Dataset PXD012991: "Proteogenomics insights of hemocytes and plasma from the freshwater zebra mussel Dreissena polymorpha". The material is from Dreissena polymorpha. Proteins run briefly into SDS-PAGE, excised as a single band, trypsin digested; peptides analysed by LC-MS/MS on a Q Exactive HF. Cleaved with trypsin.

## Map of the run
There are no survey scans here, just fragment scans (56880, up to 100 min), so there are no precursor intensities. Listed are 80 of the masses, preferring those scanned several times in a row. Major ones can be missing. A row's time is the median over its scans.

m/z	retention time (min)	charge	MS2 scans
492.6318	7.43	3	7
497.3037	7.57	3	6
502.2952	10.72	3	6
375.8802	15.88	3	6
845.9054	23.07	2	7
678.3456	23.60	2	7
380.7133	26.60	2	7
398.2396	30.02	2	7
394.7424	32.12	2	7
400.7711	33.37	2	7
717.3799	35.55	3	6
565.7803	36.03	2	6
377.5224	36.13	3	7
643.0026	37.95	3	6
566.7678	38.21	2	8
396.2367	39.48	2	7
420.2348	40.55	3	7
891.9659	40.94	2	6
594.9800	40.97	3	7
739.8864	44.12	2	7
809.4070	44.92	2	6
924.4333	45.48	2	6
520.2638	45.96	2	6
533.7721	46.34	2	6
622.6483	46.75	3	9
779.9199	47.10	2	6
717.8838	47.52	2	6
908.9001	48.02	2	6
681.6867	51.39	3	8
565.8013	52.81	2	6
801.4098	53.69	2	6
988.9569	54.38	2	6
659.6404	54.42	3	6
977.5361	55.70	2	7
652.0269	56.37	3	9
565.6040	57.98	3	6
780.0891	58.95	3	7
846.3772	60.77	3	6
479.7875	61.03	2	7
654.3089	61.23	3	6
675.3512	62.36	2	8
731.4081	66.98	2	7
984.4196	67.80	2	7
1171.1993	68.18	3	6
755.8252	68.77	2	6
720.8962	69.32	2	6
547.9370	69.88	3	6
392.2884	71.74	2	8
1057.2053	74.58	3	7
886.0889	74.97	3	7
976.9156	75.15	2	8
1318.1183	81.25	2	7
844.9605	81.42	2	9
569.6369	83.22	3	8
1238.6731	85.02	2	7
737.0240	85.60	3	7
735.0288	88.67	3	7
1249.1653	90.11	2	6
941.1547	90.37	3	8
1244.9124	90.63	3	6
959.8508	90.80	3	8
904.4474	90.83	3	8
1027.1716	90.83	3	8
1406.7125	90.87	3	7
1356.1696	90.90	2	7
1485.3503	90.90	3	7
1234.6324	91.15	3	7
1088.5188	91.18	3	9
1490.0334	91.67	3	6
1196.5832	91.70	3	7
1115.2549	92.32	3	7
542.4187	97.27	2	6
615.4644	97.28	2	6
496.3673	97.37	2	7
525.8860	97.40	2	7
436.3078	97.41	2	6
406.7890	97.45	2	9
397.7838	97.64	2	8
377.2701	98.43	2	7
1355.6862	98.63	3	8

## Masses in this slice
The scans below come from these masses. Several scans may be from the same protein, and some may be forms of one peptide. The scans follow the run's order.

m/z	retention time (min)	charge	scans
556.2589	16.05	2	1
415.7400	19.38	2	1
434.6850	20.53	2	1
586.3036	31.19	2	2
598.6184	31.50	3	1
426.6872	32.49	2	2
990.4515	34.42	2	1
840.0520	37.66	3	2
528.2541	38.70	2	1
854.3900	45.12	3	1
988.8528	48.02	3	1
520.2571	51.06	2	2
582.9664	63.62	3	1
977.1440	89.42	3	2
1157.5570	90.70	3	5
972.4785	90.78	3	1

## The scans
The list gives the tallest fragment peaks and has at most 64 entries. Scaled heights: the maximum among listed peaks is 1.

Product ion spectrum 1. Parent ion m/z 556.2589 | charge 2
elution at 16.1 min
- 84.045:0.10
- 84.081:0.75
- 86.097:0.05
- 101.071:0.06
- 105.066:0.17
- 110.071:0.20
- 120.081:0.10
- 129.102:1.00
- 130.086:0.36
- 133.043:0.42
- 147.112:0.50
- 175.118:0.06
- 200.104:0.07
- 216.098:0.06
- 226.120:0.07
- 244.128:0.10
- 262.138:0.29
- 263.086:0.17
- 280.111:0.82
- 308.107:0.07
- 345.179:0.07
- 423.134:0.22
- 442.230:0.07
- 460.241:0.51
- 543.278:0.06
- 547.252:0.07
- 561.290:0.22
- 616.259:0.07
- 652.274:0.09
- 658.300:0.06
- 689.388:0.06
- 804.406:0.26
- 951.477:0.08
Leading candidate: C[Carbamidomethyl]FDKTPTDK, probability 99%
From: Fascin (DPMN_023724, A0A9D4LMM8)
Peak annotations:
- 84.045:0.10 "none"
- 84.081:0.75 "immonium K-NH3"
- 86.097:0.05 "none"
- 101.071:0.06 "none"
- 105.066:0.17 "none"
- 110.071:0.20 "none"
- 120.081:0.10 "immonium F"
- 129.102:1.00 "y(1)-H2O"
- 130.086:0.36 "y(1)-NH3"
- 133.043:0.42 "a(1)"
- 147.112:0.50 "y(1)"
- 175.118:0.06 "none"
- 200.104:0.07 "none"
- 216.098:0.06 "none"
- 226.120:0.07 "none"
- 244.128:0.10 "y(2)-H2O"
- 262.138:0.29 "y(2)"
- 263.086:0.17 "none"
- 280.111:0.82 "a(2)"
- 308.107:0.07 "b(2)"
- 345.179:0.07 "y(3)-H2O"
- 423.134:0.22 "b(3)"
- 442.230:0.07 "y(4)-H2O"
- 460.241:0.51 "y(4)"
- 543.278:0.06 "y(5)-H2O"
- 547.252:0.07 "p-H2O++"
- 561.290:0.22 "y(5)"
- 616.259:0.07 "none"
- 652.274:0.09 "b(5)"
- 658.300:0.06 "none"
- 689.388:0.06 "y(6)"
- 804.406:0.26 "y(7)"
- 951.477:0.08 "y(8)"

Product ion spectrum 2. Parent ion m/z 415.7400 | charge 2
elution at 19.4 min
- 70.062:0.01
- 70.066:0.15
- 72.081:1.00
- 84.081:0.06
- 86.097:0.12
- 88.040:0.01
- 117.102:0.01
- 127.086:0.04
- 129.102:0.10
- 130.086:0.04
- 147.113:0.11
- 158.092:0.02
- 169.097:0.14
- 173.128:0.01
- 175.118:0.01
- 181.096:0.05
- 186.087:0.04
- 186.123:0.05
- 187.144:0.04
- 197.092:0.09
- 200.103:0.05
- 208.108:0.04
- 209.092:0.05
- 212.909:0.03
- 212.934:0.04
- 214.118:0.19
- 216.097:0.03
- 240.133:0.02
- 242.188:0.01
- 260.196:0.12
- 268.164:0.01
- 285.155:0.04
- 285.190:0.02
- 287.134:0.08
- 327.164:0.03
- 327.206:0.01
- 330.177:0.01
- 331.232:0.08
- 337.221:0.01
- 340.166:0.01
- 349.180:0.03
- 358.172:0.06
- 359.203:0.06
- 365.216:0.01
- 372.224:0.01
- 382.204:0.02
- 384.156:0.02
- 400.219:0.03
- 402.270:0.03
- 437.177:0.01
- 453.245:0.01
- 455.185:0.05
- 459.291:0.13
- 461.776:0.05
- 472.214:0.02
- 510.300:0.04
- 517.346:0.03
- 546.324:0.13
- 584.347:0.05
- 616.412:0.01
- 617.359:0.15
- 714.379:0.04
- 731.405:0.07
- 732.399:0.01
Leading candidate: VNASGAALK, probability 99%
From: Fascin (DPMN_023724, A0A9D4LMM8)
Peak annotations:
- 70.062:0.01 "none"
- 70.066:0.15 "none"
- 72.081:1.00 "immonium V"
- 84.081:0.06 "immonium K-NH3"
- 86.097:0.12 "immonium L/I"
- 88.040:0.01 "none"
- 117.102:0.01 "none"
- 127.086:0.04 "none"
- 129.102:0.10 "y(1)-H2O"
- 130.086:0.04 "y(1)-NH3"
- 147.113:0.11 "y(1)"
- 158.092:0.02 "NA-CO internal"
- 169.097:0.14 "none"
- 173.128:0.01 "none"
- 175.118:0.01 "none"
- 181.096:0.05 "none"
- 186.087:0.04 "NA internal"
- 186.123:0.05 "a(2)"
- 187.144:0.04 "none"
- 197.092:0.09 "b(2)-NH3"
- 200.103:0.05 "GAA internal"
- 208.108:0.04 "none"
- 209.092:0.05 "none"
- 212.909:0.03 "none"
- 212.934:0.04 "none"
- 214.118:0.19 "b(2)"
- 216.097:0.03 "ASG internal"
- 240.133:0.02 "none"
- 242.188:0.01 "y(2)-H2O"
- 260.196:0.12 "y(2)"
- 268.164:0.01 "none"
- 285.155:0.04 "b(3)"
- 285.190:0.02 "none"
- 287.134:0.08 "ASGA internal"
- 327.164:0.03 "none"
- 327.206:0.01 "none"
- 330.177:0.01 "none"
- 331.232:0.08 "y(3)"
- 337.221:0.01 "none"
- 340.166:0.01 "none"
- 349.180:0.03 "none"
- 358.172:0.06 "none"
- 359.203:0.06 "none"
- 365.216:0.01 "none"
- 372.224:0.01 "none"
- 382.204:0.02 "none"
- 384.156:0.02 "none"
- 400.219:0.03 "none"
- 402.270:0.03 "y(4)"
- 437.177:0.01 "none"
- 453.245:0.01 "none"
- 455.185:0.05 "none"
- 459.291:0.13 "y(5)"
- 461.776:0.05 "none"
- 472.214:0.02 "none"
- 510.300:0.04 "none"
- 517.346:0.03 "none"
- 546.324:0.13 "y(6)"
- 584.347:0.05 "none"
- 616.412:0.01 "none"
- 617.359:0.15 "y(7)"
- 714.379:0.04 "y(8)-NH3"
- 731.405:0.07 "y(8)"
- 732.399:0.01 "none"

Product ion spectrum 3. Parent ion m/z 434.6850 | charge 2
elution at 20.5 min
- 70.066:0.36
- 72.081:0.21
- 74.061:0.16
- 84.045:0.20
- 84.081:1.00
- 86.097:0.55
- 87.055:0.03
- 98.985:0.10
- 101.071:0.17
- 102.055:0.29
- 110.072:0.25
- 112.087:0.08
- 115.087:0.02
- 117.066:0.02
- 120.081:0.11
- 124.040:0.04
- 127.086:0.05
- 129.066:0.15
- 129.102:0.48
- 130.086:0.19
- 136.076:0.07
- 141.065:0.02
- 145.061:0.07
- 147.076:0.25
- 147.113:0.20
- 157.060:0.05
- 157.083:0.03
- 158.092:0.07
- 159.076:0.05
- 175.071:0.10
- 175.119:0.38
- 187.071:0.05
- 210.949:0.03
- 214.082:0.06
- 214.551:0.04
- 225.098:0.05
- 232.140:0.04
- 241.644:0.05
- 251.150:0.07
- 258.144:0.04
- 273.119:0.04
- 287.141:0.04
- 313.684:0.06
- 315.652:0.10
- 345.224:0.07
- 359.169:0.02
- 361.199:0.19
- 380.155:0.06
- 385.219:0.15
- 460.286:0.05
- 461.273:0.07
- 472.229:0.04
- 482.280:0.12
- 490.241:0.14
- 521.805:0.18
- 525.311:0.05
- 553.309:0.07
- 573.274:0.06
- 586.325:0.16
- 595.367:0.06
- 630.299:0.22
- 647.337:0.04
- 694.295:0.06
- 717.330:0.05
Leading candidate: SSGM[Oxidation]EWR, probability 99%
From: Fascin (DPMN_023724, A0A9D4LMM8)
Peak annotations:
- 70.066:0.36 "none"
- 72.081:0.21 "none"
- 74.061:0.16 "none"
- 84.045:0.20 "immonium E-H2O"
- 84.081:1.00 "none"
- 86.097:0.55 "none"
- 87.055:0.03 "none"
- 98.985:0.10 "none"
- 101.071:0.17 "none"
- 102.055:0.29 "immonium E"
- 110.072:0.25 "none"
- 112.087:0.08 "immonium R-NH3"
- 115.087:0.02 "none"
- 117.066:0.02 "none"
- 120.081:0.11 "none"
- 124.040:0.04 "none"
- 127.086:0.05 "none"
- 129.066:0.15 "none"
- 129.102:0.48 "none"
- 130.086:0.19 "none"
- 136.076:0.07 "none"
- 141.065:0.02 "none"
- 145.061:0.07 "none"
- 147.076:0.25 "a(2)"
- 147.113:0.20 "none"
- 157.060:0.05 "b(2)-H2O"
- 157.083:0.03 "none"
- 158.092:0.07 "y(1)-NH3"
- 159.076:0.05 "none"
- 175.071:0.10 "b(2)"
- 175.119:0.38 "y(1)"
- 187.071:0.05 "none"
- 210.949:0.03 "none"
- 214.082:0.06 "b(3)-H2O"
- 214.551:0.04 "none"
- 225.098:0.05 "none"
- 232.140:0.04 "none"
- 241.644:0.05 "none"
- 251.150:0.07 "none"
- 258.144:0.04 "none"
- 273.119:0.04 "none"
- 287.141:0.04 "none"
- 313.684:0.06 "none"
- 315.652:0.10 "none"
- 345.224:0.07 "none"
- 359.169:0.02 "none"
- 361.199:0.19 "y(2)"
- 380.155:0.06 "none"
- 385.219:0.15 "none"
- 460.286:0.05 "none"
- 461.273:0.07 "none"
- 472.229:0.04 "y(3)-H2O"
- 482.280:0.12 "none"
- 490.241:0.14 "y(3)"
- 521.805:0.18 "none"
- 525.311:0.05 "none"
- 553.309:0.07 "none"
- 573.274:0.06 "y(4)-CH4SO"
- 586.325:0.16 "none"
- 595.367:0.06 "none"
- 630.299:0.22 "y(5)-CH4SO"
- 647.337:0.04 "none"
- 694.295:0.06 "y(5)"
- 717.330:0.05 "y(6)-CH4SO"
Probably mixed in: IRDPATGEVSQK, charge 3, m/z 434.23; its peaks: y(1) 147.113, b(3) 385.219, y(4) 461.273, b(5) 553.309, y(6) 647.337

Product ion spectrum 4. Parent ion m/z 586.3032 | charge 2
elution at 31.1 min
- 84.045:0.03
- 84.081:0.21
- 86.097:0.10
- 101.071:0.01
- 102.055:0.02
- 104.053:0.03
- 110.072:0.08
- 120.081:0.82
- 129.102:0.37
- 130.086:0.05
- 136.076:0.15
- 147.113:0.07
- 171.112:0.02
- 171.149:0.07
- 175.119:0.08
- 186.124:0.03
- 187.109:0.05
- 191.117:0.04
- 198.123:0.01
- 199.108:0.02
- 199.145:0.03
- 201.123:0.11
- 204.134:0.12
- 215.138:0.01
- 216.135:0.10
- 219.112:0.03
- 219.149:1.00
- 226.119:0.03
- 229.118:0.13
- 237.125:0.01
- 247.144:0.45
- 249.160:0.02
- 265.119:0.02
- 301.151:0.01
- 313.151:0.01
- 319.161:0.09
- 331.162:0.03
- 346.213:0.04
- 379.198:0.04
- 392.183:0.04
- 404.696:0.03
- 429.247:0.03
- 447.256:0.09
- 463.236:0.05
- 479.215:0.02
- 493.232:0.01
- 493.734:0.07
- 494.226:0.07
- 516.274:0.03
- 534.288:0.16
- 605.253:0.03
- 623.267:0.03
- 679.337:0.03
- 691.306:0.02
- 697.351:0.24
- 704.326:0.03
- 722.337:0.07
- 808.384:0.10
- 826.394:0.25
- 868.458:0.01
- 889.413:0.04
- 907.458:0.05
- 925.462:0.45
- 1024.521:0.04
Leading candidate: FVVEYSKDGK, probability 99%
From: Fascin (DPMN_023724, A0A9D4LMM8)
Peak annotations:
- 84.045:0.03 "immonium E-H2O"
- 84.081:0.21 "immonium K-NH3"
- 86.097:0.10 "none"
- 101.071:0.01 "none"
- 102.055:0.02 "immonium E"
- 104.053:0.03 "none"
- 110.072:0.08 "none"
- 120.081:0.82 "immonium F"
- 129.102:0.37 "y(1)-H2O"
- 130.086:0.05 "y(1)-NH3"
- 136.076:0.15 "immonium Y"
- 147.113:0.07 "y(1)"
- 171.112:0.02 "none"
- 171.149:0.07 "VV-CO internal"
- 175.119:0.08 "none"
- 186.124:0.03 "y(2)-H2O"
- 187.109:0.05 "y(2)-NH3"
- 191.117:0.04 "none"
- 198.123:0.01 "SK-H2O internal"
- 199.108:0.02 "none"
- 199.145:0.03 "VV internal"
- 201.123:0.11 "VE-CO internal"
- 204.134:0.12 "y(2)"
- 215.138:0.01 "none"
- 216.135:0.10 "SK internal"
- 219.112:0.03 "none"
- 219.149:1.00 "a(2)"
- 226.119:0.03 "none"
- 229.118:0.13 "VE internal"
- 237.125:0.01 "none"
- 247.144:0.45 "b(2)"
- 249.160:0.02 "none"
- 265.119:0.02 "none"
- 301.151:0.01 "y(3)-H2O"
- 313.151:0.01 "SKD-H2O internal"
- 319.161:0.09 "y(3)"
- 331.162:0.03 "SKD internal"
- 346.213:0.04 "b(3)"
- 379.198:0.04 "YSK internal"
- 392.183:0.04 "VEY internal"
- 404.696:0.03 "y(7)-H2O++"
- 429.247:0.03 "y(4)-H2O"
- 447.256:0.09 "y(4)"
- 463.236:0.05 "y(8)++"
- 479.215:0.02 "VEYS internal"
- 493.232:0.01 "none"
- 493.734:0.07 "none"
- 494.226:0.07 "YSKD internal"
- 516.274:0.03 "y(5)-H2O"
- 534.288:0.16 "y(5)"
- 605.253:0.03 "none"
- 623.267:0.03 "none"
- 679.337:0.03 "y(6)-H2O"
- 691.306:0.02 "none"
- 697.351:0.24 "y(6)"
- 704.326:0.03 "none"
- 722.337:0.07 "none"
- 808.384:0.10 "y(7)-H2O"
- 826.394:0.25 "y(7)"
- 868.458:0.01 "none"
- 889.413:0.04 "none"
- 907.458:0.05 "y(8)-H2O"
- 925.462:0.45 "y(8)"
- 1024.521:0.04 "y(9)"

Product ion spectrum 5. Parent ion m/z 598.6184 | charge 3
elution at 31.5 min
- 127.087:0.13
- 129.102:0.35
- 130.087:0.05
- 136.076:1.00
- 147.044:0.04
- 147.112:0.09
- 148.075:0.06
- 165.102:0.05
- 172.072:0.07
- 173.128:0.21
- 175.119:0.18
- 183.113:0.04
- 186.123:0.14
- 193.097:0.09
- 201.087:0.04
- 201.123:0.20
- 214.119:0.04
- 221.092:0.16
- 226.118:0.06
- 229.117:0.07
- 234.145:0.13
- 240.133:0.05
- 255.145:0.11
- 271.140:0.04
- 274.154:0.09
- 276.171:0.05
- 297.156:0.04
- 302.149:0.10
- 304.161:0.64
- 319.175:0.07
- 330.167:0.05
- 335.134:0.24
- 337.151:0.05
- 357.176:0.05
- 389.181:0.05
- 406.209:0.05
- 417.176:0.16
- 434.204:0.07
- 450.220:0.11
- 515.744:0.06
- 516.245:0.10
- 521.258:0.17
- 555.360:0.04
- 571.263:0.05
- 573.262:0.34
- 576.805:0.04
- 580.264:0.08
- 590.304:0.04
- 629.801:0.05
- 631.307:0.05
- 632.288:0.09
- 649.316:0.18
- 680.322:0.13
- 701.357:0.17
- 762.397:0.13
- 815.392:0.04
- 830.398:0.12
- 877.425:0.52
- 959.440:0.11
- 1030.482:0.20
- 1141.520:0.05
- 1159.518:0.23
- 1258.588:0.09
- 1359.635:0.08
Leading candidate: YGNVTVEAEEKGPDER via the M+1 peak, probability 99%
From: Fascin (DPMN_023724, A0A9D4LMM8)
Peak annotations:
- 127.087:0.13 "none"
- 129.102:0.35 "none"
- 130.087:0.05 "none"
- 136.076:1.00 "immonium Y"
- 147.044:0.04 "none"
- 147.112:0.09 "none"
- 148.075:0.06 "none"
- 165.102:0.05 "none"
- 172.072:0.07 "GN internal"
- 173.128:0.21 "VT-CO internal"
- 175.119:0.18 "y(1)"
- 183.113:0.04 "VT-H2O internal"
- 186.123:0.14 "KG internal"
- 193.097:0.09 "a(2)"
- 201.087:0.04 "EA internal"
- 201.123:0.20 "VT internal"
- 214.119:0.04 "NV internal"
- 221.092:0.16 "b(2)"
- 226.118:0.06 "none"
- 229.117:0.07 "VE internal"
- 234.145:0.13 "none"
- 240.133:0.05 "none"
- 255.145:0.11 "none"
- 271.140:0.04 "GNV internal"
- 274.154:0.09 "none"
- 276.171:0.05 "none"
- 297.156:0.04 "none"
- 302.149:0.10 "none"
- 304.161:0.64 "y(2)"
- 319.175:0.07 "none"
- 330.167:0.05 "TVE internal"
- 335.134:0.24 "b(3)"
- 337.151:0.05 "none"
- 357.176:0.05 "none"
- 389.181:0.05 "none"
- 406.209:0.05 "a(4)"
- 417.176:0.16 "b(4)-NH3"
- 434.204:0.07 "b(4)"
- 450.220:0.11 "none"
- 515.744:0.06 "y(9)++"
- 516.245:0.10 "y(4)"
- 521.258:0.17 "none"
- 555.360:0.04 "none"
- 571.263:0.05 "y(10)-H2O++"
- 573.262:0.34 "y(5)"
- 576.805:0.04 "none"
- 580.264:0.08 "y(10)++"
- 590.304:0.04 "none"
- 629.801:0.05 "y(11)++"
- 631.307:0.05 "none"
- 632.288:0.09 "none"
- 649.316:0.18 "none"
- 680.322:0.13 "y(12)++"
- 701.357:0.17 "y(6)"
- 762.397:0.13 "none"
- 815.392:0.04 "y(15)++"
- 830.398:0.12 "y(7)"
- 877.425:0.52 "none"
- 959.440:0.11 "y(8)"
- 1030.482:0.20 "y(9)"
- 1141.520:0.05 "y(10)-H2O"
- 1159.518:0.23 "y(10)"
- 1258.588:0.09 "y(11)"
- 1359.635:0.08 "y(12)"

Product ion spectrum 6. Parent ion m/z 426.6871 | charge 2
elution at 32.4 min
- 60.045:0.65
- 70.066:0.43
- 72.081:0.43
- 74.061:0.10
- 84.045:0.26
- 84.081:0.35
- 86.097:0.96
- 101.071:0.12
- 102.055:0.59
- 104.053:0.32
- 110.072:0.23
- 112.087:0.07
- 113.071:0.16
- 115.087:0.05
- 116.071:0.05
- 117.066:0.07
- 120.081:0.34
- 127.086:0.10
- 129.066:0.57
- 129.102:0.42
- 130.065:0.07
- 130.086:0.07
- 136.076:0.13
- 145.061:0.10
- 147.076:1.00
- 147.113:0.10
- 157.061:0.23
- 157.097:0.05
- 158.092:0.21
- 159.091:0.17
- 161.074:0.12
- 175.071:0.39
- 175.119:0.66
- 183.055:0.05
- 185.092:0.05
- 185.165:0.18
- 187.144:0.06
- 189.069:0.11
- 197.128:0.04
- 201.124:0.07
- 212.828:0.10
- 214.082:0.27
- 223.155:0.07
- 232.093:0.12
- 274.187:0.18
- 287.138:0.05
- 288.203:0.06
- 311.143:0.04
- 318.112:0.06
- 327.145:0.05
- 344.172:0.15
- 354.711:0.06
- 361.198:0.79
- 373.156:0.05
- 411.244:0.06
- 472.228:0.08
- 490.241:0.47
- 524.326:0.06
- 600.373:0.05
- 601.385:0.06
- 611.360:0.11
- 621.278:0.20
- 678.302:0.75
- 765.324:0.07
Relative to scan 3, this peptide measures about 16.00 Da lighter. The peaks in common include that scan's b(2), y(1), y(2) and y(3). Moved by the same mass: that scan's y(5) to 678.302.
Leading candidate: SSGMEWR, probability 99%
From: Fascin (DPMN_023724, A0A9D4LMM8)
Peak annotations:
- 60.045:0.65 "a(1)"
- 70.066:0.43 "none"
- 72.081:0.43 "none"
- 74.061:0.10 "none"
- 84.045:0.26 "immonium E-H2O"
- 84.081:0.35 "none"
- 86.097:0.96 "none"
- 101.071:0.12 "none"
- 102.055:0.59 "immonium E"
- 104.053:0.32 "immonium M"
- 110.072:0.23 "none"
- 112.087:0.07 "immonium R-NH3"
- 113.071:0.16 "none"
- 115.087:0.05 "none"
- 116.071:0.05 "none"
- 117.066:0.07 "SG-CO internal"
- 120.081:0.34 "none"
- 127.086:0.10 "none"
- 129.066:0.57 "none"
- 129.102:0.42 "none"
- 130.065:0.07 "none"
- 130.086:0.07 "none"
- 136.076:0.13 "none"
- 145.061:0.10 "SG internal"
- 147.076:1.00 "a(2)"
- 147.113:0.10 "none"
- 157.061:0.23 "b(2)-H2O"
- 157.097:0.05 "none"
- 158.092:0.21 "y(1)-NH3"
- 159.091:0.17 "immonium W"
- 161.074:0.12 "GM-CO internal"
- 175.071:0.39 "b(2)"
- 175.119:0.66 "y(1)"
- 183.055:0.05 "none"
- 185.092:0.05 "none"
- 185.165:0.18 "none"
- 187.144:0.06 "none"
- 189.069:0.11 "GM internal"
- 197.128:0.04 "none"
- 201.124:0.07 "none"
- 212.828:0.10 "none"
- 214.082:0.27 "b(3)-H2O"
- 223.155:0.07 "none"
- 232.093:0.12 "b(3)"
- 274.187:0.18 "none"
- 287.138:0.05 "none"
- 288.203:0.06 "none"
- 311.143:0.04 "y(4)++"
- 318.112:0.06 "GME internal"
- 327.145:0.05 "none"
- 344.172:0.15 "y(2)-NH3"
- 354.711:0.06 "none"
- 361.198:0.79 "y(2)"
- 373.156:0.05 "none"
- 411.244:0.06 "none"
- 472.228:0.08 "y(3)-H2O"
- 490.241:0.47 "y(3)"
- 524.326:0.06 "none"
- 600.373:0.05 "none"
- 601.385:0.06 "none"
- 611.360:0.11 "none"
- 621.278:0.20 "y(4)"
- 678.302:0.75 "y(5)"
- 765.324:0.07 "none"

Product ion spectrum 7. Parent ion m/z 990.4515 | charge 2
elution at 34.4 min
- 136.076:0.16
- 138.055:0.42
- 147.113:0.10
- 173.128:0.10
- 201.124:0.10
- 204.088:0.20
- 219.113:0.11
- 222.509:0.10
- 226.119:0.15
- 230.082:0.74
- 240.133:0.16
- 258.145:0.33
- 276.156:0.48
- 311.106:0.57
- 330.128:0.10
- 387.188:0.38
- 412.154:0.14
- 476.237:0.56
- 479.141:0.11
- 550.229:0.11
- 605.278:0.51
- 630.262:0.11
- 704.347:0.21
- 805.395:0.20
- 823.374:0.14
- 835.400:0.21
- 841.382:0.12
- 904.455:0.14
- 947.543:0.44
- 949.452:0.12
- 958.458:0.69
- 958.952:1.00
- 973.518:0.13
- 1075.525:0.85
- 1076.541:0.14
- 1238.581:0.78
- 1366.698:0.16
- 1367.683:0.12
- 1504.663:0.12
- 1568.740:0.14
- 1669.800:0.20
Leading candidate: YM[Oxidation]TSDKYGNVTVEAEEK, probability 99%
From: Fascin (DPMN_023724, A0A9D4LMM8)
Peak annotations:
- 136.076:0.16 "immonium Y"
- 138.055:0.42 "none"
- 147.113:0.10 "y(1)"
- 173.128:0.10 "VT-CO internal"
- 201.124:0.10 "VT internal"
- 204.088:0.20 "none"
- 219.113:0.11 "none"
- 222.509:0.10 "none"
- 226.119:0.15 "none"
- 230.082:0.74 "none"
- 240.133:0.16 "none"
- 258.145:0.33 "y(2)-H2O"
- 276.156:0.48 "y(2)"
- 311.106:0.57 "b(2)"
- 330.128:0.10 "EAE internal"
- 387.188:0.38 "y(3)-H2O"
- 412.154:0.14 "b(3)"
- 476.237:0.56 "y(4)"
- 479.141:0.11 "none"
- 550.229:0.11 "none"
- 605.278:0.51 "y(5)"
- 630.262:0.11 "b(11)-NH3++"
- 704.347:0.21 "y(6)"
- 805.395:0.20 "y(7)"
- 823.374:0.14 "none"
- 835.400:0.21 "y(15)++"
- 841.382:0.12 "none"
- 904.455:0.14 "y(8)"
- 947.543:0.44 "none"
- 949.452:0.12 "none"
- 958.458:0.69 "none"
- 958.952:1.00 "none"
- 973.518:0.13 "none"
- 1075.525:0.85 "y(10)"
- 1076.541:0.14 "none"
- 1238.581:0.78 "y(11)"
- 1366.698:0.16 "y(12)"
- 1367.683:0.12 "none"
- 1504.663:0.12 "b(13)"
- 1568.740:0.14 "y(14)"
- 1669.800:0.20 "y(15)"

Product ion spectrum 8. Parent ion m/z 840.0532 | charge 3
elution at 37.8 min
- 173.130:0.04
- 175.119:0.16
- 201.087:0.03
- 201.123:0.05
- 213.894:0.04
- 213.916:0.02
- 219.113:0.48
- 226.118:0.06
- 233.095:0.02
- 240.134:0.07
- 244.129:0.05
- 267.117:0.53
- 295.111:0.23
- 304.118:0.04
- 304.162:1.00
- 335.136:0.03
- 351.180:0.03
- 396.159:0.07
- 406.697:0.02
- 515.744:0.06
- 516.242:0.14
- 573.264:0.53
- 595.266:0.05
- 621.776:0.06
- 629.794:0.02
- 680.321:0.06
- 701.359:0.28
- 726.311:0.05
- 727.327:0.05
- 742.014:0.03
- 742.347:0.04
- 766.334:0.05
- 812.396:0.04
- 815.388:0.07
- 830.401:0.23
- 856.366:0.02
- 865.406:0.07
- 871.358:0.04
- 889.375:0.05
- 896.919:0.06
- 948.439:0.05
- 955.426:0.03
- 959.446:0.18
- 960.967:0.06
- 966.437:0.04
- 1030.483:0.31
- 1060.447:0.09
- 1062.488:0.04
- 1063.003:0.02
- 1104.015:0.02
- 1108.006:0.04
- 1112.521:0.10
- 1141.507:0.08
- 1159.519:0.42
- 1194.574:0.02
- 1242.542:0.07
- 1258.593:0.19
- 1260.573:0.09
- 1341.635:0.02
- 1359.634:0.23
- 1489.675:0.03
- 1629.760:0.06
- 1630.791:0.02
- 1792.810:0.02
Leading candidate: YMTSDKYGNVTVEAEEKGPDER, probability 99%
From: Fascin (DPMN_023724, A0A9D4LMM8)
Peak annotations:
- 173.130:0.04 "VT-CO internal"
- 175.119:0.16 "y(1)"
- 201.087:0.03 "EA internal"
- 201.123:0.05 "VT internal"
- 213.894:0.04 "none"
- 213.916:0.02 "none"
- 219.113:0.48 "none"
- 226.118:0.06 "none"
- 233.095:0.02 "MT internal"
- 240.134:0.07 "none"
- 244.129:0.05 "DK internal"
- 267.117:0.53 "a(2)"
- 295.111:0.23 "b(2)"
- 304.118:0.04 "none"
- 304.162:1.00 "y(2)"
- 335.136:0.03 "YGN internal"
- 351.180:0.03 "y(6)++"
- 396.159:0.07 "b(3)"
- 406.697:0.02 "y(7)-H2O++"
- 515.744:0.06 "y(9)++"
- 516.242:0.14 "y(4)"
- 573.264:0.53 "y(5)"
- 595.266:0.05 "none"
- 621.776:0.06 "b(11)-H2O++"
- 629.794:0.02 "y(11)++"
- 680.321:0.06 "b(12)++"
- 701.359:0.28 "y(6)"
- 726.311:0.05 "b(6)"
- 727.327:0.05 "none"
- 742.014:0.03 "y(20)+++"
- 742.347:0.04 "y(20)+++ isotope"
- 766.334:0.05 "none"
- 812.396:0.04 "y(7)-H2O"
- 815.388:0.07 "y(15)++"
- 830.401:0.23 "y(7)"
- 856.366:0.02 "none"
- 865.406:0.07 "none"
- 871.358:0.04 "b(7)-H2O"
- 889.375:0.05 "b(7)"
- 896.919:0.06 "y(16)++"
- 948.439:0.05 "none"
- 955.426:0.03 "none"
- 959.446:0.18 "y(8)"
- 960.967:0.06 "y(17)++"
- 966.437:0.04 "none"
- 1030.483:0.31 "y(9)"
- 1060.447:0.09 "b(9)"
- 1062.488:0.04 "none"
- 1063.003:0.02 "none"
- 1104.015:0.02 "y(20)-NH3++"
- 1108.006:0.04 "b(20)++"
- 1112.521:0.10 "y(20)++"
- 1141.507:0.08 "b(10)-H2O"
- 1159.519:0.42 "b(10)"
- 1194.574:0.02 "none"
- 1242.542:0.07 "b(11)-H2O"
- 1258.593:0.19 "y(11)"
- 1260.573:0.09 "b(11)"
- 1341.635:0.02 "none"
- 1359.634:0.23 "b(12)"
- 1489.675:0.03 "none"
- 1629.760:0.06 "y(15)"
- 1630.791:0.02 "none"
- 1792.810:0.02 "none"

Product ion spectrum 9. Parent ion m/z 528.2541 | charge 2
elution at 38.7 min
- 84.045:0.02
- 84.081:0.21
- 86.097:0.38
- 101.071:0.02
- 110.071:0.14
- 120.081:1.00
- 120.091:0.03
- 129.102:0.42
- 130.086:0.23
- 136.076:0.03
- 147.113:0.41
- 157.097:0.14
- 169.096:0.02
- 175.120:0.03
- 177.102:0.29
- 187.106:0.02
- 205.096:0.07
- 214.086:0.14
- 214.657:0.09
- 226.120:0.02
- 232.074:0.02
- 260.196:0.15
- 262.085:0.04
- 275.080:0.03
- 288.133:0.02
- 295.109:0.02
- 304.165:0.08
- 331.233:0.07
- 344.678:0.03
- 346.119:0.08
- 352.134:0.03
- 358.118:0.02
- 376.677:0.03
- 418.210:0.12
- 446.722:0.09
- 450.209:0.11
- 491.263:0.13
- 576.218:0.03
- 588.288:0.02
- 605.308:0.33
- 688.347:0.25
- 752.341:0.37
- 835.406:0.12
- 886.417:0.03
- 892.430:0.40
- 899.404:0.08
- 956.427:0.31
Leading candidate: VGFM[Oxidation]NC[Carbamidomethyl]ALK, probability 99%
From: Fascin (DPMN_023724, A0A9D4LMM8)
Peak annotations:
- 84.045:0.02 "none"
- 84.081:0.21 "immonium K-NH3"
- 86.097:0.38 "immonium L/I"
- 101.071:0.02 "none"
- 110.071:0.14 "none"
- 120.081:1.00 "immonium F"
- 120.091:0.03 "none"
- 129.102:0.42 "a(2)"
- 130.086:0.23 "y(1)-NH3"
- 136.076:0.03 "none"
- 147.113:0.41 "y(1)"
- 157.097:0.14 "b(2)"
- 169.096:0.02 "none"
- 175.120:0.03 "none"
- 177.102:0.29 "GF-CO internal"
- 187.106:0.02 "none"
- 205.096:0.07 "GF internal"
- 214.086:0.14 "none"
- 214.657:0.09 "none"
- 226.120:0.02 "none"
- 232.074:0.02 "C[Carbamidomethyl]A internal"
- 260.196:0.15 "y(2)"
- 262.085:0.04 "M[Oxidation]N internal"
- 275.080:0.03 "NC[Carbamidomethyl] internal"
- 288.133:0.02 "none"
- 295.109:0.02 "FM[Oxidation] internal"
- 304.165:0.08 "b(3)"
- 331.233:0.07 "y(3)"
- 344.678:0.03 "y(6)-CH4SO++"
- 346.119:0.08 "NC[Carbamidomethyl]A internal"
- 352.134:0.03 "GFM[Oxidation] internal"
- 358.118:0.02 "none"
- 376.677:0.03 "y(6)++"
- 418.210:0.12 "y(7)-CH4SO++"
- 446.722:0.09 "none"
- 450.209:0.11 "y(7)++"
- 491.263:0.13 "y(4)"
- 576.218:0.03 "none"
- 588.288:0.02 "none"
- 605.308:0.33 "y(5)"
- 688.347:0.25 "y(6)-CH4SO"
- 752.341:0.37 "y(6)"
- 835.406:0.12 "y(7)-CH4SO"
- 886.417:0.03 "none"
- 892.430:0.40 "y(8)-CH4SO"
- 899.404:0.08 "y(7)"
- 956.427:0.31 "y(8)"

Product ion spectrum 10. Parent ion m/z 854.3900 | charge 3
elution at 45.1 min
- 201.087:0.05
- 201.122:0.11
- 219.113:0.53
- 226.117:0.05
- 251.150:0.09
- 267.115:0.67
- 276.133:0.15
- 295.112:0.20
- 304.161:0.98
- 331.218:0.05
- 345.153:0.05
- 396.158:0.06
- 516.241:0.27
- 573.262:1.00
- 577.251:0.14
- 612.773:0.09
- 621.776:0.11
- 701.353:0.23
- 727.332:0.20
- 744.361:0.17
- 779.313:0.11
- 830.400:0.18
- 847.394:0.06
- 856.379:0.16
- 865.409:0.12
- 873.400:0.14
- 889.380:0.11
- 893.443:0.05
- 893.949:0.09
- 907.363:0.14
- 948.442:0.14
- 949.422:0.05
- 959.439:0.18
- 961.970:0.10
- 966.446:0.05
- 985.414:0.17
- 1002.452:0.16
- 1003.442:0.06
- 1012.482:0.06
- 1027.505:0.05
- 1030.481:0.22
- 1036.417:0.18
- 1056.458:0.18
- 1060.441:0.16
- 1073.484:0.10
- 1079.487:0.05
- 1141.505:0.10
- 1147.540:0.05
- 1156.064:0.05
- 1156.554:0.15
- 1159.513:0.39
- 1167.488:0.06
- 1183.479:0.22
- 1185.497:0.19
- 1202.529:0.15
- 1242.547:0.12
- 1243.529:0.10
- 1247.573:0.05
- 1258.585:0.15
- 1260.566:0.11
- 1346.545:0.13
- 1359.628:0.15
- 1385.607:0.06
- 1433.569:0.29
Compared with scan 8, the neutral mass is about 43.01 Da heavier. The peaks in common include scan 8's b(7), b(9), b(10), b(11), b(12), y(2), y(4) and y(5). Shifted by that mass: that scan's y(6) to 744.361, y(7) to 873.400, y(8) to 1002.452, y(9) to 1073.484.
Leading candidate: YMTSDKYGNVTVEAEEK[Carbamyl]GPDER, probability 90%
From: Fascin (DPMN_023724, A0A9D4LMM8)
Peak annotations:
- 201.087:0.05 "EA internal"
- 201.122:0.11 "VT internal"
- 219.113:0.53 "none"
- 226.117:0.05 "none"
- 251.150:0.09 "none"
- 267.115:0.67 "a(2)"
- 276.133:0.15 "none"
- 295.112:0.20 "b(2)"
- 304.161:0.98 "y(2)"
- 331.218:0.05 "none"
- 345.153:0.05 "none"
- 396.158:0.06 "b(3)"
- 516.241:0.27 "y(4)"
- 573.262:1.00 "y(5)"
- 577.251:0.14 "none"
- 612.773:0.09 "none"
- 621.776:0.11 "b(11)-H2O++"
- 701.353:0.23 "none"
- 727.332:0.20 "y(6)-NH3"
- 744.361:0.17 "y(6)"
- 779.313:0.11 "none"
- 830.400:0.18 "none"
- 847.394:0.06 "none"
- 856.379:0.16 "y(7)-NH3"
- 865.409:0.12 "none"
- 873.400:0.14 "y(7)"
- 889.380:0.11 "b(7)"
- 893.443:0.05 "none"
- 893.949:0.09 "none"
- 907.363:0.14 "none"
- 948.442:0.14 "none"
- 949.422:0.05 "none"
- 959.439:0.18 "none"
- 961.970:0.10 "none"
- 966.446:0.05 "none"
- 985.414:0.17 "y(8)-NH3"
- 1002.452:0.16 "y(8)"
- 1003.442:0.06 "none"
- 1012.482:0.06 "none"
- 1027.505:0.05 "none"
- 1030.481:0.22 "none"
- 1036.417:0.18 "none"
- 1056.458:0.18 "y(9)-NH3"
- 1060.441:0.16 "b(9)"
- 1073.484:0.10 "y(9)"
- 1079.487:0.05 "none"
- 1141.505:0.10 "b(10)-H2O"
- 1147.540:0.05 "none"
- 1156.064:0.05 "none"
- 1156.554:0.15 "none"
- 1159.513:0.39 "b(10)"
- 1167.488:0.06 "none"
- 1183.479:0.22 "none"
- 1185.497:0.19 "y(10)-NH3"
- 1202.529:0.15 "y(10)"
- 1242.547:0.12 "b(11)-H2O"
- 1243.529:0.10 "b(11)-NH3"
- 1247.573:0.05 "none"
- 1258.585:0.15 "none"
- 1260.566:0.11 "b(11)"
- 1346.545:0.13 "none"
- 1359.628:0.15 "b(12)"
- 1385.607:0.06 "y(12)-NH3"
- 1433.569:0.29 "none"

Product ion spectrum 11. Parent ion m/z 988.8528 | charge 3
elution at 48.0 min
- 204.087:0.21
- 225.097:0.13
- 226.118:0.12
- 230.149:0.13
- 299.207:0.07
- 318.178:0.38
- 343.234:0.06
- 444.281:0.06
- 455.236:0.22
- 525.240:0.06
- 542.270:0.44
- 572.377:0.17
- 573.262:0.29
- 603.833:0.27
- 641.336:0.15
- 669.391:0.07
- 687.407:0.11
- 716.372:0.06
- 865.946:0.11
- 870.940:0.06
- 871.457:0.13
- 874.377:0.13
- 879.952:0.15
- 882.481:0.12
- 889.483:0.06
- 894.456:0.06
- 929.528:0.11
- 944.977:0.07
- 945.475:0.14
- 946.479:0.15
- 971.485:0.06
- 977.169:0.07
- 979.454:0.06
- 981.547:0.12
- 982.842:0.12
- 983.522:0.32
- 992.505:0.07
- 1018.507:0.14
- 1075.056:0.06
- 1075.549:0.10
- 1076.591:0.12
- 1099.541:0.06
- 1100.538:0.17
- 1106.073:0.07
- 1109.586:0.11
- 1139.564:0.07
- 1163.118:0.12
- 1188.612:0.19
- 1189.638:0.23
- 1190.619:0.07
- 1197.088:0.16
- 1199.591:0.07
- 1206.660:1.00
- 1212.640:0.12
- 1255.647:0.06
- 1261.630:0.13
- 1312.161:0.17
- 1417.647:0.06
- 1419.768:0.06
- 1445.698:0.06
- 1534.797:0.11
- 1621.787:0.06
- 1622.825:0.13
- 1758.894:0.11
Leading candidate: KTITKDELFTIEDSHPQVQIVSHNGK, probability 99%
From: Fascin (DPMN_023724, A0A9D4LMM8)
Peak annotations:
- 204.087:0.21 "none"
- 225.097:0.13 "SH internal"
- 226.118:0.12 "PQ internal"
- 230.149:0.13 "b(2)"
- 299.207:0.07 "none"
- 318.178:0.38 "y(3)"
- 343.234:0.06 "b(3)"
- 444.281:0.06 "b(4)"
- 455.236:0.22 "y(4)"
- 525.240:0.06 "y(5)-NH3"
- 542.270:0.44 "y(5)"
- 572.377:0.17 "b(5)"
- 573.262:0.29 "none"
- 603.833:0.27 "y(11)++"
- 641.336:0.15 "y(6)"
- 669.391:0.07 "b(6)-H2O"
- 687.407:0.11 "b(6)"
- 716.372:0.06 "none"
- 865.946:0.11 "none"
- 870.940:0.06 "b(15)-H2O++"
- 871.457:0.13 "none"
- 874.377:0.13 "none"
- 879.952:0.15 "b(15)++"
- 882.481:0.12 "y(8)"
- 889.483:0.06 "none"
- 894.456:0.06 "y(16)++"
- 929.528:0.11 "b(8)"
- 944.977:0.07 "y(17)++"
- 945.475:0.14 "y(17)++ isotope"
- 946.479:0.15 "none"
- 971.485:0.06 "none"
- 977.169:0.07 "none"
- 979.454:0.06 "none"
- 981.547:0.12 "y(9)"
- 982.842:0.12 "p-H2O+++"
- 983.522:0.32 "none"
- 992.505:0.07 "b(17)++"
- 1018.507:0.14 "y(18)++"
- 1075.056:0.06 "y(19)++"
- 1075.549:0.10 "y(19)++ isotope"
- 1076.591:0.12 "b(9)"
- 1099.541:0.06 "none"
- 1100.538:0.17 "none"
- 1106.073:0.07 "b(19)++"
- 1109.586:0.11 "none"
- 1139.564:0.07 "y(20)++"
- 1163.118:0.12 "none"
- 1188.612:0.19 "none"
- 1189.638:0.23 "y(11)-NH3"
- 1190.619:0.07 "none"
- 1197.088:0.16 "y(21)++"
- 1199.591:0.07 "none"
- 1206.660:1.00 "y(11)"
- 1212.640:0.12 "none"
- 1255.647:0.06 "b(22)++"
- 1261.630:0.13 "none"
- 1312.161:0.17 "none"
- 1417.647:0.06 "none"
- 1419.768:0.06 "b(12)"
- 1445.698:0.06 "none"
- 1534.797:0.11 "b(13)"
- 1621.787:0.06 "none"
- 1622.825:0.13 "none"
- 1758.894:0.11 "b(15)"

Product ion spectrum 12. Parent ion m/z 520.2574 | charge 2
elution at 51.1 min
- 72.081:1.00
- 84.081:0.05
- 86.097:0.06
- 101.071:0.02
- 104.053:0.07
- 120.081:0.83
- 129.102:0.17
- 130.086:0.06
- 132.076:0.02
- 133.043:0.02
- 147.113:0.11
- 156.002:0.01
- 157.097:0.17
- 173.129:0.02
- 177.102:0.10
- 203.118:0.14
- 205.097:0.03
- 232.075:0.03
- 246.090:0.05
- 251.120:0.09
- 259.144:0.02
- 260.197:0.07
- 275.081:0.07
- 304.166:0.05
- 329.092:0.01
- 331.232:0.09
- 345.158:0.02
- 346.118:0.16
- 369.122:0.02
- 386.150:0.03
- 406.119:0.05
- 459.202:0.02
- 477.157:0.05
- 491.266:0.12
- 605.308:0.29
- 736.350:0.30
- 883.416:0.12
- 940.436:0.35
Against scan 9, this peptide measures about 15.99 Da lighter. Recurring here: that scan's b(2), b(3), y(1), y(2), y(3), y(4) and y(5). Moved by the same mass: that scan's y(6) to 736.350, y(7) to 883.416, y(8) to 940.436.
Leading candidate: VGFMNC[Carbamidomethyl]ALK, probability 99%
From: Fascin (DPMN_023724, A0A9D4LMM8)
Peak annotations:
- 72.081:1.00 "immonium V"
- 84.081:0.05 "immonium K-NH3"
- 86.097:0.06 "immonium L/I"
- 101.071:0.02 "none"
- 104.053:0.07 "immonium M"
- 120.081:0.83 "immonium F"
- 129.102:0.17 "a(2)"
- 130.086:0.06 "y(1)-NH3"
- 132.076:0.02 "none"
- 133.043:0.02 "immonium C(cam)"
- 147.113:0.11 "y(1)"
- 156.002:0.01 "none"
- 157.097:0.17 "b(2)"
- 173.129:0.02 "none"
- 177.102:0.10 "GF-CO internal"
- 203.118:0.14 "none"
- 205.097:0.03 "GF internal"
- 232.075:0.03 "C[Carbamidomethyl]A internal"
- 246.090:0.05 "MN internal"
- 251.120:0.09 "none"
- 259.144:0.02 "none"
- 260.197:0.07 "y(2)"
- 275.081:0.07 "NC[Carbamidomethyl] internal"
- 304.166:0.05 "b(3)"
- 329.092:0.01 "none"
- 331.232:0.09 "y(3)"
- 345.158:0.02 "C[Carbamidomethyl]AL internal"
- 346.118:0.16 "NC[Carbamidomethyl]A internal"
- 369.122:0.02 "none"
- 386.150:0.03 "none"
- 406.119:0.05 "MNC[Carbamidomethyl] internal"
- 459.202:0.02 "NC[Carbamidomethyl]AL internal"
- 477.157:0.05 "MNC[Carbamidomethyl]A internal"
- 491.266:0.12 "y(4)"
- 605.308:0.29 "y(5)"
- 736.350:0.30 "y(6)"
- 883.416:0.12 "y(7)"
- 940.436:0.35 "y(8)"

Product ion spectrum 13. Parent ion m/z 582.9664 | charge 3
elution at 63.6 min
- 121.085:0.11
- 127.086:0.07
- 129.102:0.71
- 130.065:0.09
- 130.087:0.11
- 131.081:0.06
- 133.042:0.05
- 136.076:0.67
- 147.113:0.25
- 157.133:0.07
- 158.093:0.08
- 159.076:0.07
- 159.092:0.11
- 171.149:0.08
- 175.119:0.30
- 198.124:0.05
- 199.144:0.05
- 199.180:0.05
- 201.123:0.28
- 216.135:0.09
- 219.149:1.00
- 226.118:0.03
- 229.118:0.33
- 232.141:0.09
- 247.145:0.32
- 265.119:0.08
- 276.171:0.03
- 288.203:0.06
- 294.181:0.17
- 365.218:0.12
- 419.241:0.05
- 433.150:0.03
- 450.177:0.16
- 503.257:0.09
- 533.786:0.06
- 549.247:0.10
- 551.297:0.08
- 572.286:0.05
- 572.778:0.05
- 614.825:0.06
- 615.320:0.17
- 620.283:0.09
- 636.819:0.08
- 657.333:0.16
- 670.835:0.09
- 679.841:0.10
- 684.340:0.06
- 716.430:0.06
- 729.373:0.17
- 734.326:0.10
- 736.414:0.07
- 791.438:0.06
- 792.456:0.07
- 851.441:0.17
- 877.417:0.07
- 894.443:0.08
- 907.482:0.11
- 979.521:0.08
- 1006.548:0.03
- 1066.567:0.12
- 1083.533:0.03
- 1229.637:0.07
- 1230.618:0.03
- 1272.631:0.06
Leading candidate: no reliable match

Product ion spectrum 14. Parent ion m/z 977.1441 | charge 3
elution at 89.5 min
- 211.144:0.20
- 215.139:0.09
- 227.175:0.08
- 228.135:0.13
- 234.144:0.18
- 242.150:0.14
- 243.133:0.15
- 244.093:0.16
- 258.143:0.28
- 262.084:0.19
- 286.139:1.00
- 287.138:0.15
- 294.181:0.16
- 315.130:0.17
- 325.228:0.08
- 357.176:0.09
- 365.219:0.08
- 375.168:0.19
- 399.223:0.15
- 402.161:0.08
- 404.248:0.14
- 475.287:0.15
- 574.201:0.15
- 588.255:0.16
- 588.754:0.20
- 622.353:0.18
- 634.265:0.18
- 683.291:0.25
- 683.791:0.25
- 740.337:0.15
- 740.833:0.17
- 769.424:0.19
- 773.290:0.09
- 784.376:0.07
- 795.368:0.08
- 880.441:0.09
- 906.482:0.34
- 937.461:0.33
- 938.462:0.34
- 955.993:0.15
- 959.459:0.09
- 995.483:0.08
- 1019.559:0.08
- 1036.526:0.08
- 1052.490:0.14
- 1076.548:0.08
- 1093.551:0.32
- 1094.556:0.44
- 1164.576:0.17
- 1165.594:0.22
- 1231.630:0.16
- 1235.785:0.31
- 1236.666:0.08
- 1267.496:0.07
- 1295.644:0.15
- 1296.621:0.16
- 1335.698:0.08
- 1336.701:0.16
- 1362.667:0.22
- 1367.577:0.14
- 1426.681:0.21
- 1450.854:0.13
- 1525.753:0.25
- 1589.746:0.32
Leading candidate: DGLLQDAIDANTLYMM[Oxidation]EIHFGSLAFK, probability 95%
From: Fascin (DPMN_023724, A0A9D4LMM8)
Peak annotations:
- 211.144:0.20 "none"
- 215.139:0.09 "none"
- 227.175:0.08 "none"
- 228.135:0.13 "none"
- 234.144:0.18 "none"
- 242.150:0.14 "none"
- 243.133:0.15 "none"
- 244.093:0.16 "none"
- 258.143:0.28 "a(3)"
- 262.084:0.19 "none"
- 286.139:1.00 "b(3)"
- 287.138:0.15 "none"
- 294.181:0.16 "y(2)"
- 315.130:0.17 "QDA internal"
- 325.228:0.08 "none"
- 357.176:0.09 "LQD internal"
- 365.219:0.08 "y(3)"
- 375.168:0.19 "none"
- 399.223:0.15 "b(4)"
- 402.161:0.08 "DANT internal"
- 404.248:0.14 "none"
- 475.287:0.15 "none"
- 574.201:0.15 "none"
- 588.255:0.16 "none"
- 588.754:0.20 "none"
- 622.353:0.18 "y(6)"
- 634.265:0.18 "none"
- 683.291:0.25 "none"
- 683.791:0.25 "none"
- 740.337:0.15 "none"
- 740.833:0.17 "none"
- 769.424:0.19 "y(7)"
- 773.290:0.09 "none"
- 784.376:0.07 "none"
- 795.368:0.08 "none"
- 880.441:0.09 "none"
- 906.482:0.34 "y(8)"
- 937.461:0.33 "none"
- 938.462:0.34 "none"
- 955.993:0.15 "none"
- 959.459:0.09 "y(16)++"
- 995.483:0.08 "none"
- 1019.559:0.08 "y(9)"
- 1036.526:0.08 "none"
- 1052.490:0.14 "y(18)++"
- 1076.548:0.08 "none"
- 1093.551:0.32 "none"
- 1094.556:0.44 "none"
- 1164.576:0.17 "none"
- 1165.594:0.22 "none"
- 1231.630:0.16 "none"
- 1235.785:0.31 "none"
- 1236.666:0.08 "none"
- 1267.496:0.07 "none"
- 1295.644:0.15 "y(11)"
- 1296.621:0.16 "none"
- 1335.698:0.08 "none"
- 1336.701:0.16 "none"
- 1362.667:0.22 "none"
- 1367.577:0.14 "none"
- 1426.681:0.21 "y(12)"
- 1450.854:0.13 "none"
- 1525.753:0.25 "y(13)-CH4SO"
- 1589.746:0.32 "y(13)"

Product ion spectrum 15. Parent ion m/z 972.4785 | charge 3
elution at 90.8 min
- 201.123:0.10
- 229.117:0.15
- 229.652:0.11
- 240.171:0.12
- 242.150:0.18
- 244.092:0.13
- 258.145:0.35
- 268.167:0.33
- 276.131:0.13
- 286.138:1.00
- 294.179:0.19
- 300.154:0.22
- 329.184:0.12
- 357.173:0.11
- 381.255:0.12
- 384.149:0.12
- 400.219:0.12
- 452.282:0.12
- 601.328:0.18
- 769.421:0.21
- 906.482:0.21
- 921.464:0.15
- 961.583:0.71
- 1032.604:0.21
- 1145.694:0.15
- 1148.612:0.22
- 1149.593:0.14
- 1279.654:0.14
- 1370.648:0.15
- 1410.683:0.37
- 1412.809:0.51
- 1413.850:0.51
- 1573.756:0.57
Leading candidate: DGLLQDAIDANTLYMMEIHFGSLAFK via the M+2 peak, probability 85%; else DGLLQDAIDAN[Deamidated]TLYMMEIHFGSLAFK via the M+1 peak, probability 5%
The extra dalton could be deamidation or an isotope peak.
From: Fascin (DPMN_023724, A0A9D4LMM8)
Peak annotations (first sequence):
- 201.123:0.10 "none"
- 229.117:0.15 "none"
- 229.652:0.11 "none"
- 240.171:0.12 "none"
- 242.150:0.18 "none"
- 244.092:0.13 "none"
- 258.145:0.35 "a(3)"
- 268.167:0.33 "none"
- 276.131:0.13 "none"
- 286.138:1.00 "b(3)"
- 294.179:0.19 "y(2)"
- 300.154:0.22 "DAI internal"
- 329.184:0.12 "none"
- 357.173:0.11 "LQD internal"
- 381.255:0.12 "none"
- 384.149:0.12 "none"
- 400.219:0.12 "ANTL internal"
- 452.282:0.12 "none"
- 601.328:0.18 "none"
- 769.421:0.21 "y(7)"
- 906.482:0.21 "y(8)"
- 921.464:0.15 "none"
- 961.583:0.71 "none"
- 1032.604:0.21 "none"
- 1145.694:0.15 "none"
- 1148.612:0.22 "y(10)"
- 1149.593:0.14 "none"
- 1279.654:0.14 "y(11)"
- 1370.648:0.15 "none"
- 1410.683:0.37 "y(12)"
- 1412.809:0.51 "none"
- 1413.850:0.51 "none"
- 1573.756:0.57 "y(13)"

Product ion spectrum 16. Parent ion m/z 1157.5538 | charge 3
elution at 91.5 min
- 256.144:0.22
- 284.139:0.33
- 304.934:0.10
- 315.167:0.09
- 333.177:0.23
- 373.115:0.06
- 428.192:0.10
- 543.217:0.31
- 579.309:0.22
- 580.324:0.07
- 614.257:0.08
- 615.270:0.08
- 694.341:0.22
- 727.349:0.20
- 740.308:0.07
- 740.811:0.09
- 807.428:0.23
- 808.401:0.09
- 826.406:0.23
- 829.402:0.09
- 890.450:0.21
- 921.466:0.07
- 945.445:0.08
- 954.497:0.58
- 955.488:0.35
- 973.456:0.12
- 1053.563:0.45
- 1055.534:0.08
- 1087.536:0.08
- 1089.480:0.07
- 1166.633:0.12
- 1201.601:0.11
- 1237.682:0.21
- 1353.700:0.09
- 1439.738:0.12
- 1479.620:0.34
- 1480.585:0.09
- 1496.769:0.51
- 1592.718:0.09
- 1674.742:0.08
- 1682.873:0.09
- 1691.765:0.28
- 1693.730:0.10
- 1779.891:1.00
Leading candidate: LNKETNEMEC[Carbamidomethyl]TEIVPWGSDALVFLDFVEGK, probability 99%
From: Fascin (DPMN_023724, A0A9D4LMM8)
Peak annotations:
- 256.144:0.22 "PW-CO internal"
- 284.139:0.33 "PW internal"
- 304.934:0.10 "none"
- 315.167:0.09 "y(3)-H2O"
- 333.177:0.23 "y(3)"
- 373.115:0.06 "none"
- 428.192:0.10 "PWGS internal"
- 543.217:0.31 "PWGSD internal"
- 579.309:0.22 "y(5)"
- 580.324:0.07 "none"
- 614.257:0.08 "PWGSDA internal"
- 615.270:0.08 "none"
- 694.341:0.22 "y(6)"
- 727.349:0.20 "none"
- 740.308:0.07 "b(12)++"
- 740.811:0.09 "b(12)++ isotope"
- 807.428:0.23 "y(7)"
- 808.401:0.09 "none"
- 826.406:0.23 "none"
- 829.402:0.09 "b(7)"
- 890.450:0.21 "y(16)++"
- 921.466:0.07 "none"
- 945.445:0.08 "none"
- 954.497:0.58 "y(8)"
- 955.488:0.35 "none"
- 973.456:0.12 "none"
- 1053.563:0.45 "y(9)"
- 1055.534:0.08 "none"
- 1087.536:0.08 "none"
- 1089.480:0.07 "b(9)"
- 1166.633:0.12 "y(10)"
- 1201.601:0.11 "none"
- 1237.682:0.21 "y(11)"
- 1353.700:0.09 "none"
- 1439.738:0.12 "y(13)"
- 1479.620:0.34 "b(12)"
- 1480.585:0.09 "none"
- 1496.769:0.51 "y(14)"
- 1592.718:0.09 "b(13)"
- 1674.742:0.08 "b(14)-NH3"
- 1682.873:0.09 "y(15)"
- 1691.765:0.28 "b(14)"
- 1693.730:0.10 "none"
- 1779.891:1.00 "y(16)"

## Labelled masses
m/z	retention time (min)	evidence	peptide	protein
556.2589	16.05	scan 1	C[Carbamidomethyl]FDKTPTDK	Fascin (A0A9D4LMM8)
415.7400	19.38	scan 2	VNASGAALK	Fascin (A0A9D4LMM8)
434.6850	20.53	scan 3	SSGM[Oxidation]EWR	Fascin (A0A9D4LMM8)
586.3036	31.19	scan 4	FVVEYSKDGK	Fascin (A0A9D4LMM8)
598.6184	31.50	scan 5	YGNVTVEAEEKGPDER via the M+1 peak	Fascin (A0A9D4LMM8)
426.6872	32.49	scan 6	SSGMEWR	Fascin (A0A9D4LMM8)
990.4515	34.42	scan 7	YM[Oxidation]TSDKYGNVTVEAEEK	Fascin (A0A9D4LMM8)
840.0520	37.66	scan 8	YMTSDKYGNVTVEAEEKGPDER	Fascin (A0A9D4LMM8)
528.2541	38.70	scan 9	VGFM[Oxidation]NC[Carbamidomethyl]ALK	Fascin (A0A9D4LMM8)
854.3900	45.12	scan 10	YMTSDKYGNVTVEAEEK[Carbamyl]GPDER	Fascin (A0A9D4LMM8)
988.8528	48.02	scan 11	KTITKDELFTIEDSHPQVQIVSHNGK	Fascin (A0A9D4LMM8)
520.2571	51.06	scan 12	VGFMNC[Carbamidomethyl]ALK	Fascin (A0A9D4LMM8)
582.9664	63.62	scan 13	unknown	-
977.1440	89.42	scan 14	DGLLQDAIDANTLYMM[Oxidation]EIHFGSLAFK	Fascin (A0A9D4LMM8)
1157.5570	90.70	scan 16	LNKETNEMEC[Carbamidomethyl]TEIVPWGSDALVFLDFVEGK	Fascin (A0A9D4LMM8)
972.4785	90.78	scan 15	DGLLQDAIDANTLYMMEIHFGSLAFK via the M+2 peak	Fascin (A0A9D4LMM8)

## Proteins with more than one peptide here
- Scans 1, 2, 3, 4, 5, 6, 7, 8, 9, 10, 11, 12, 14, 15 and 16: 11 peptides of Fascin (DPMN_023724, A0A9D4LMM8). These scans cover residues 11-26, 37-45, 70-101, 122-130, 156-185, 199-224 and 244-269 of its 494 residues.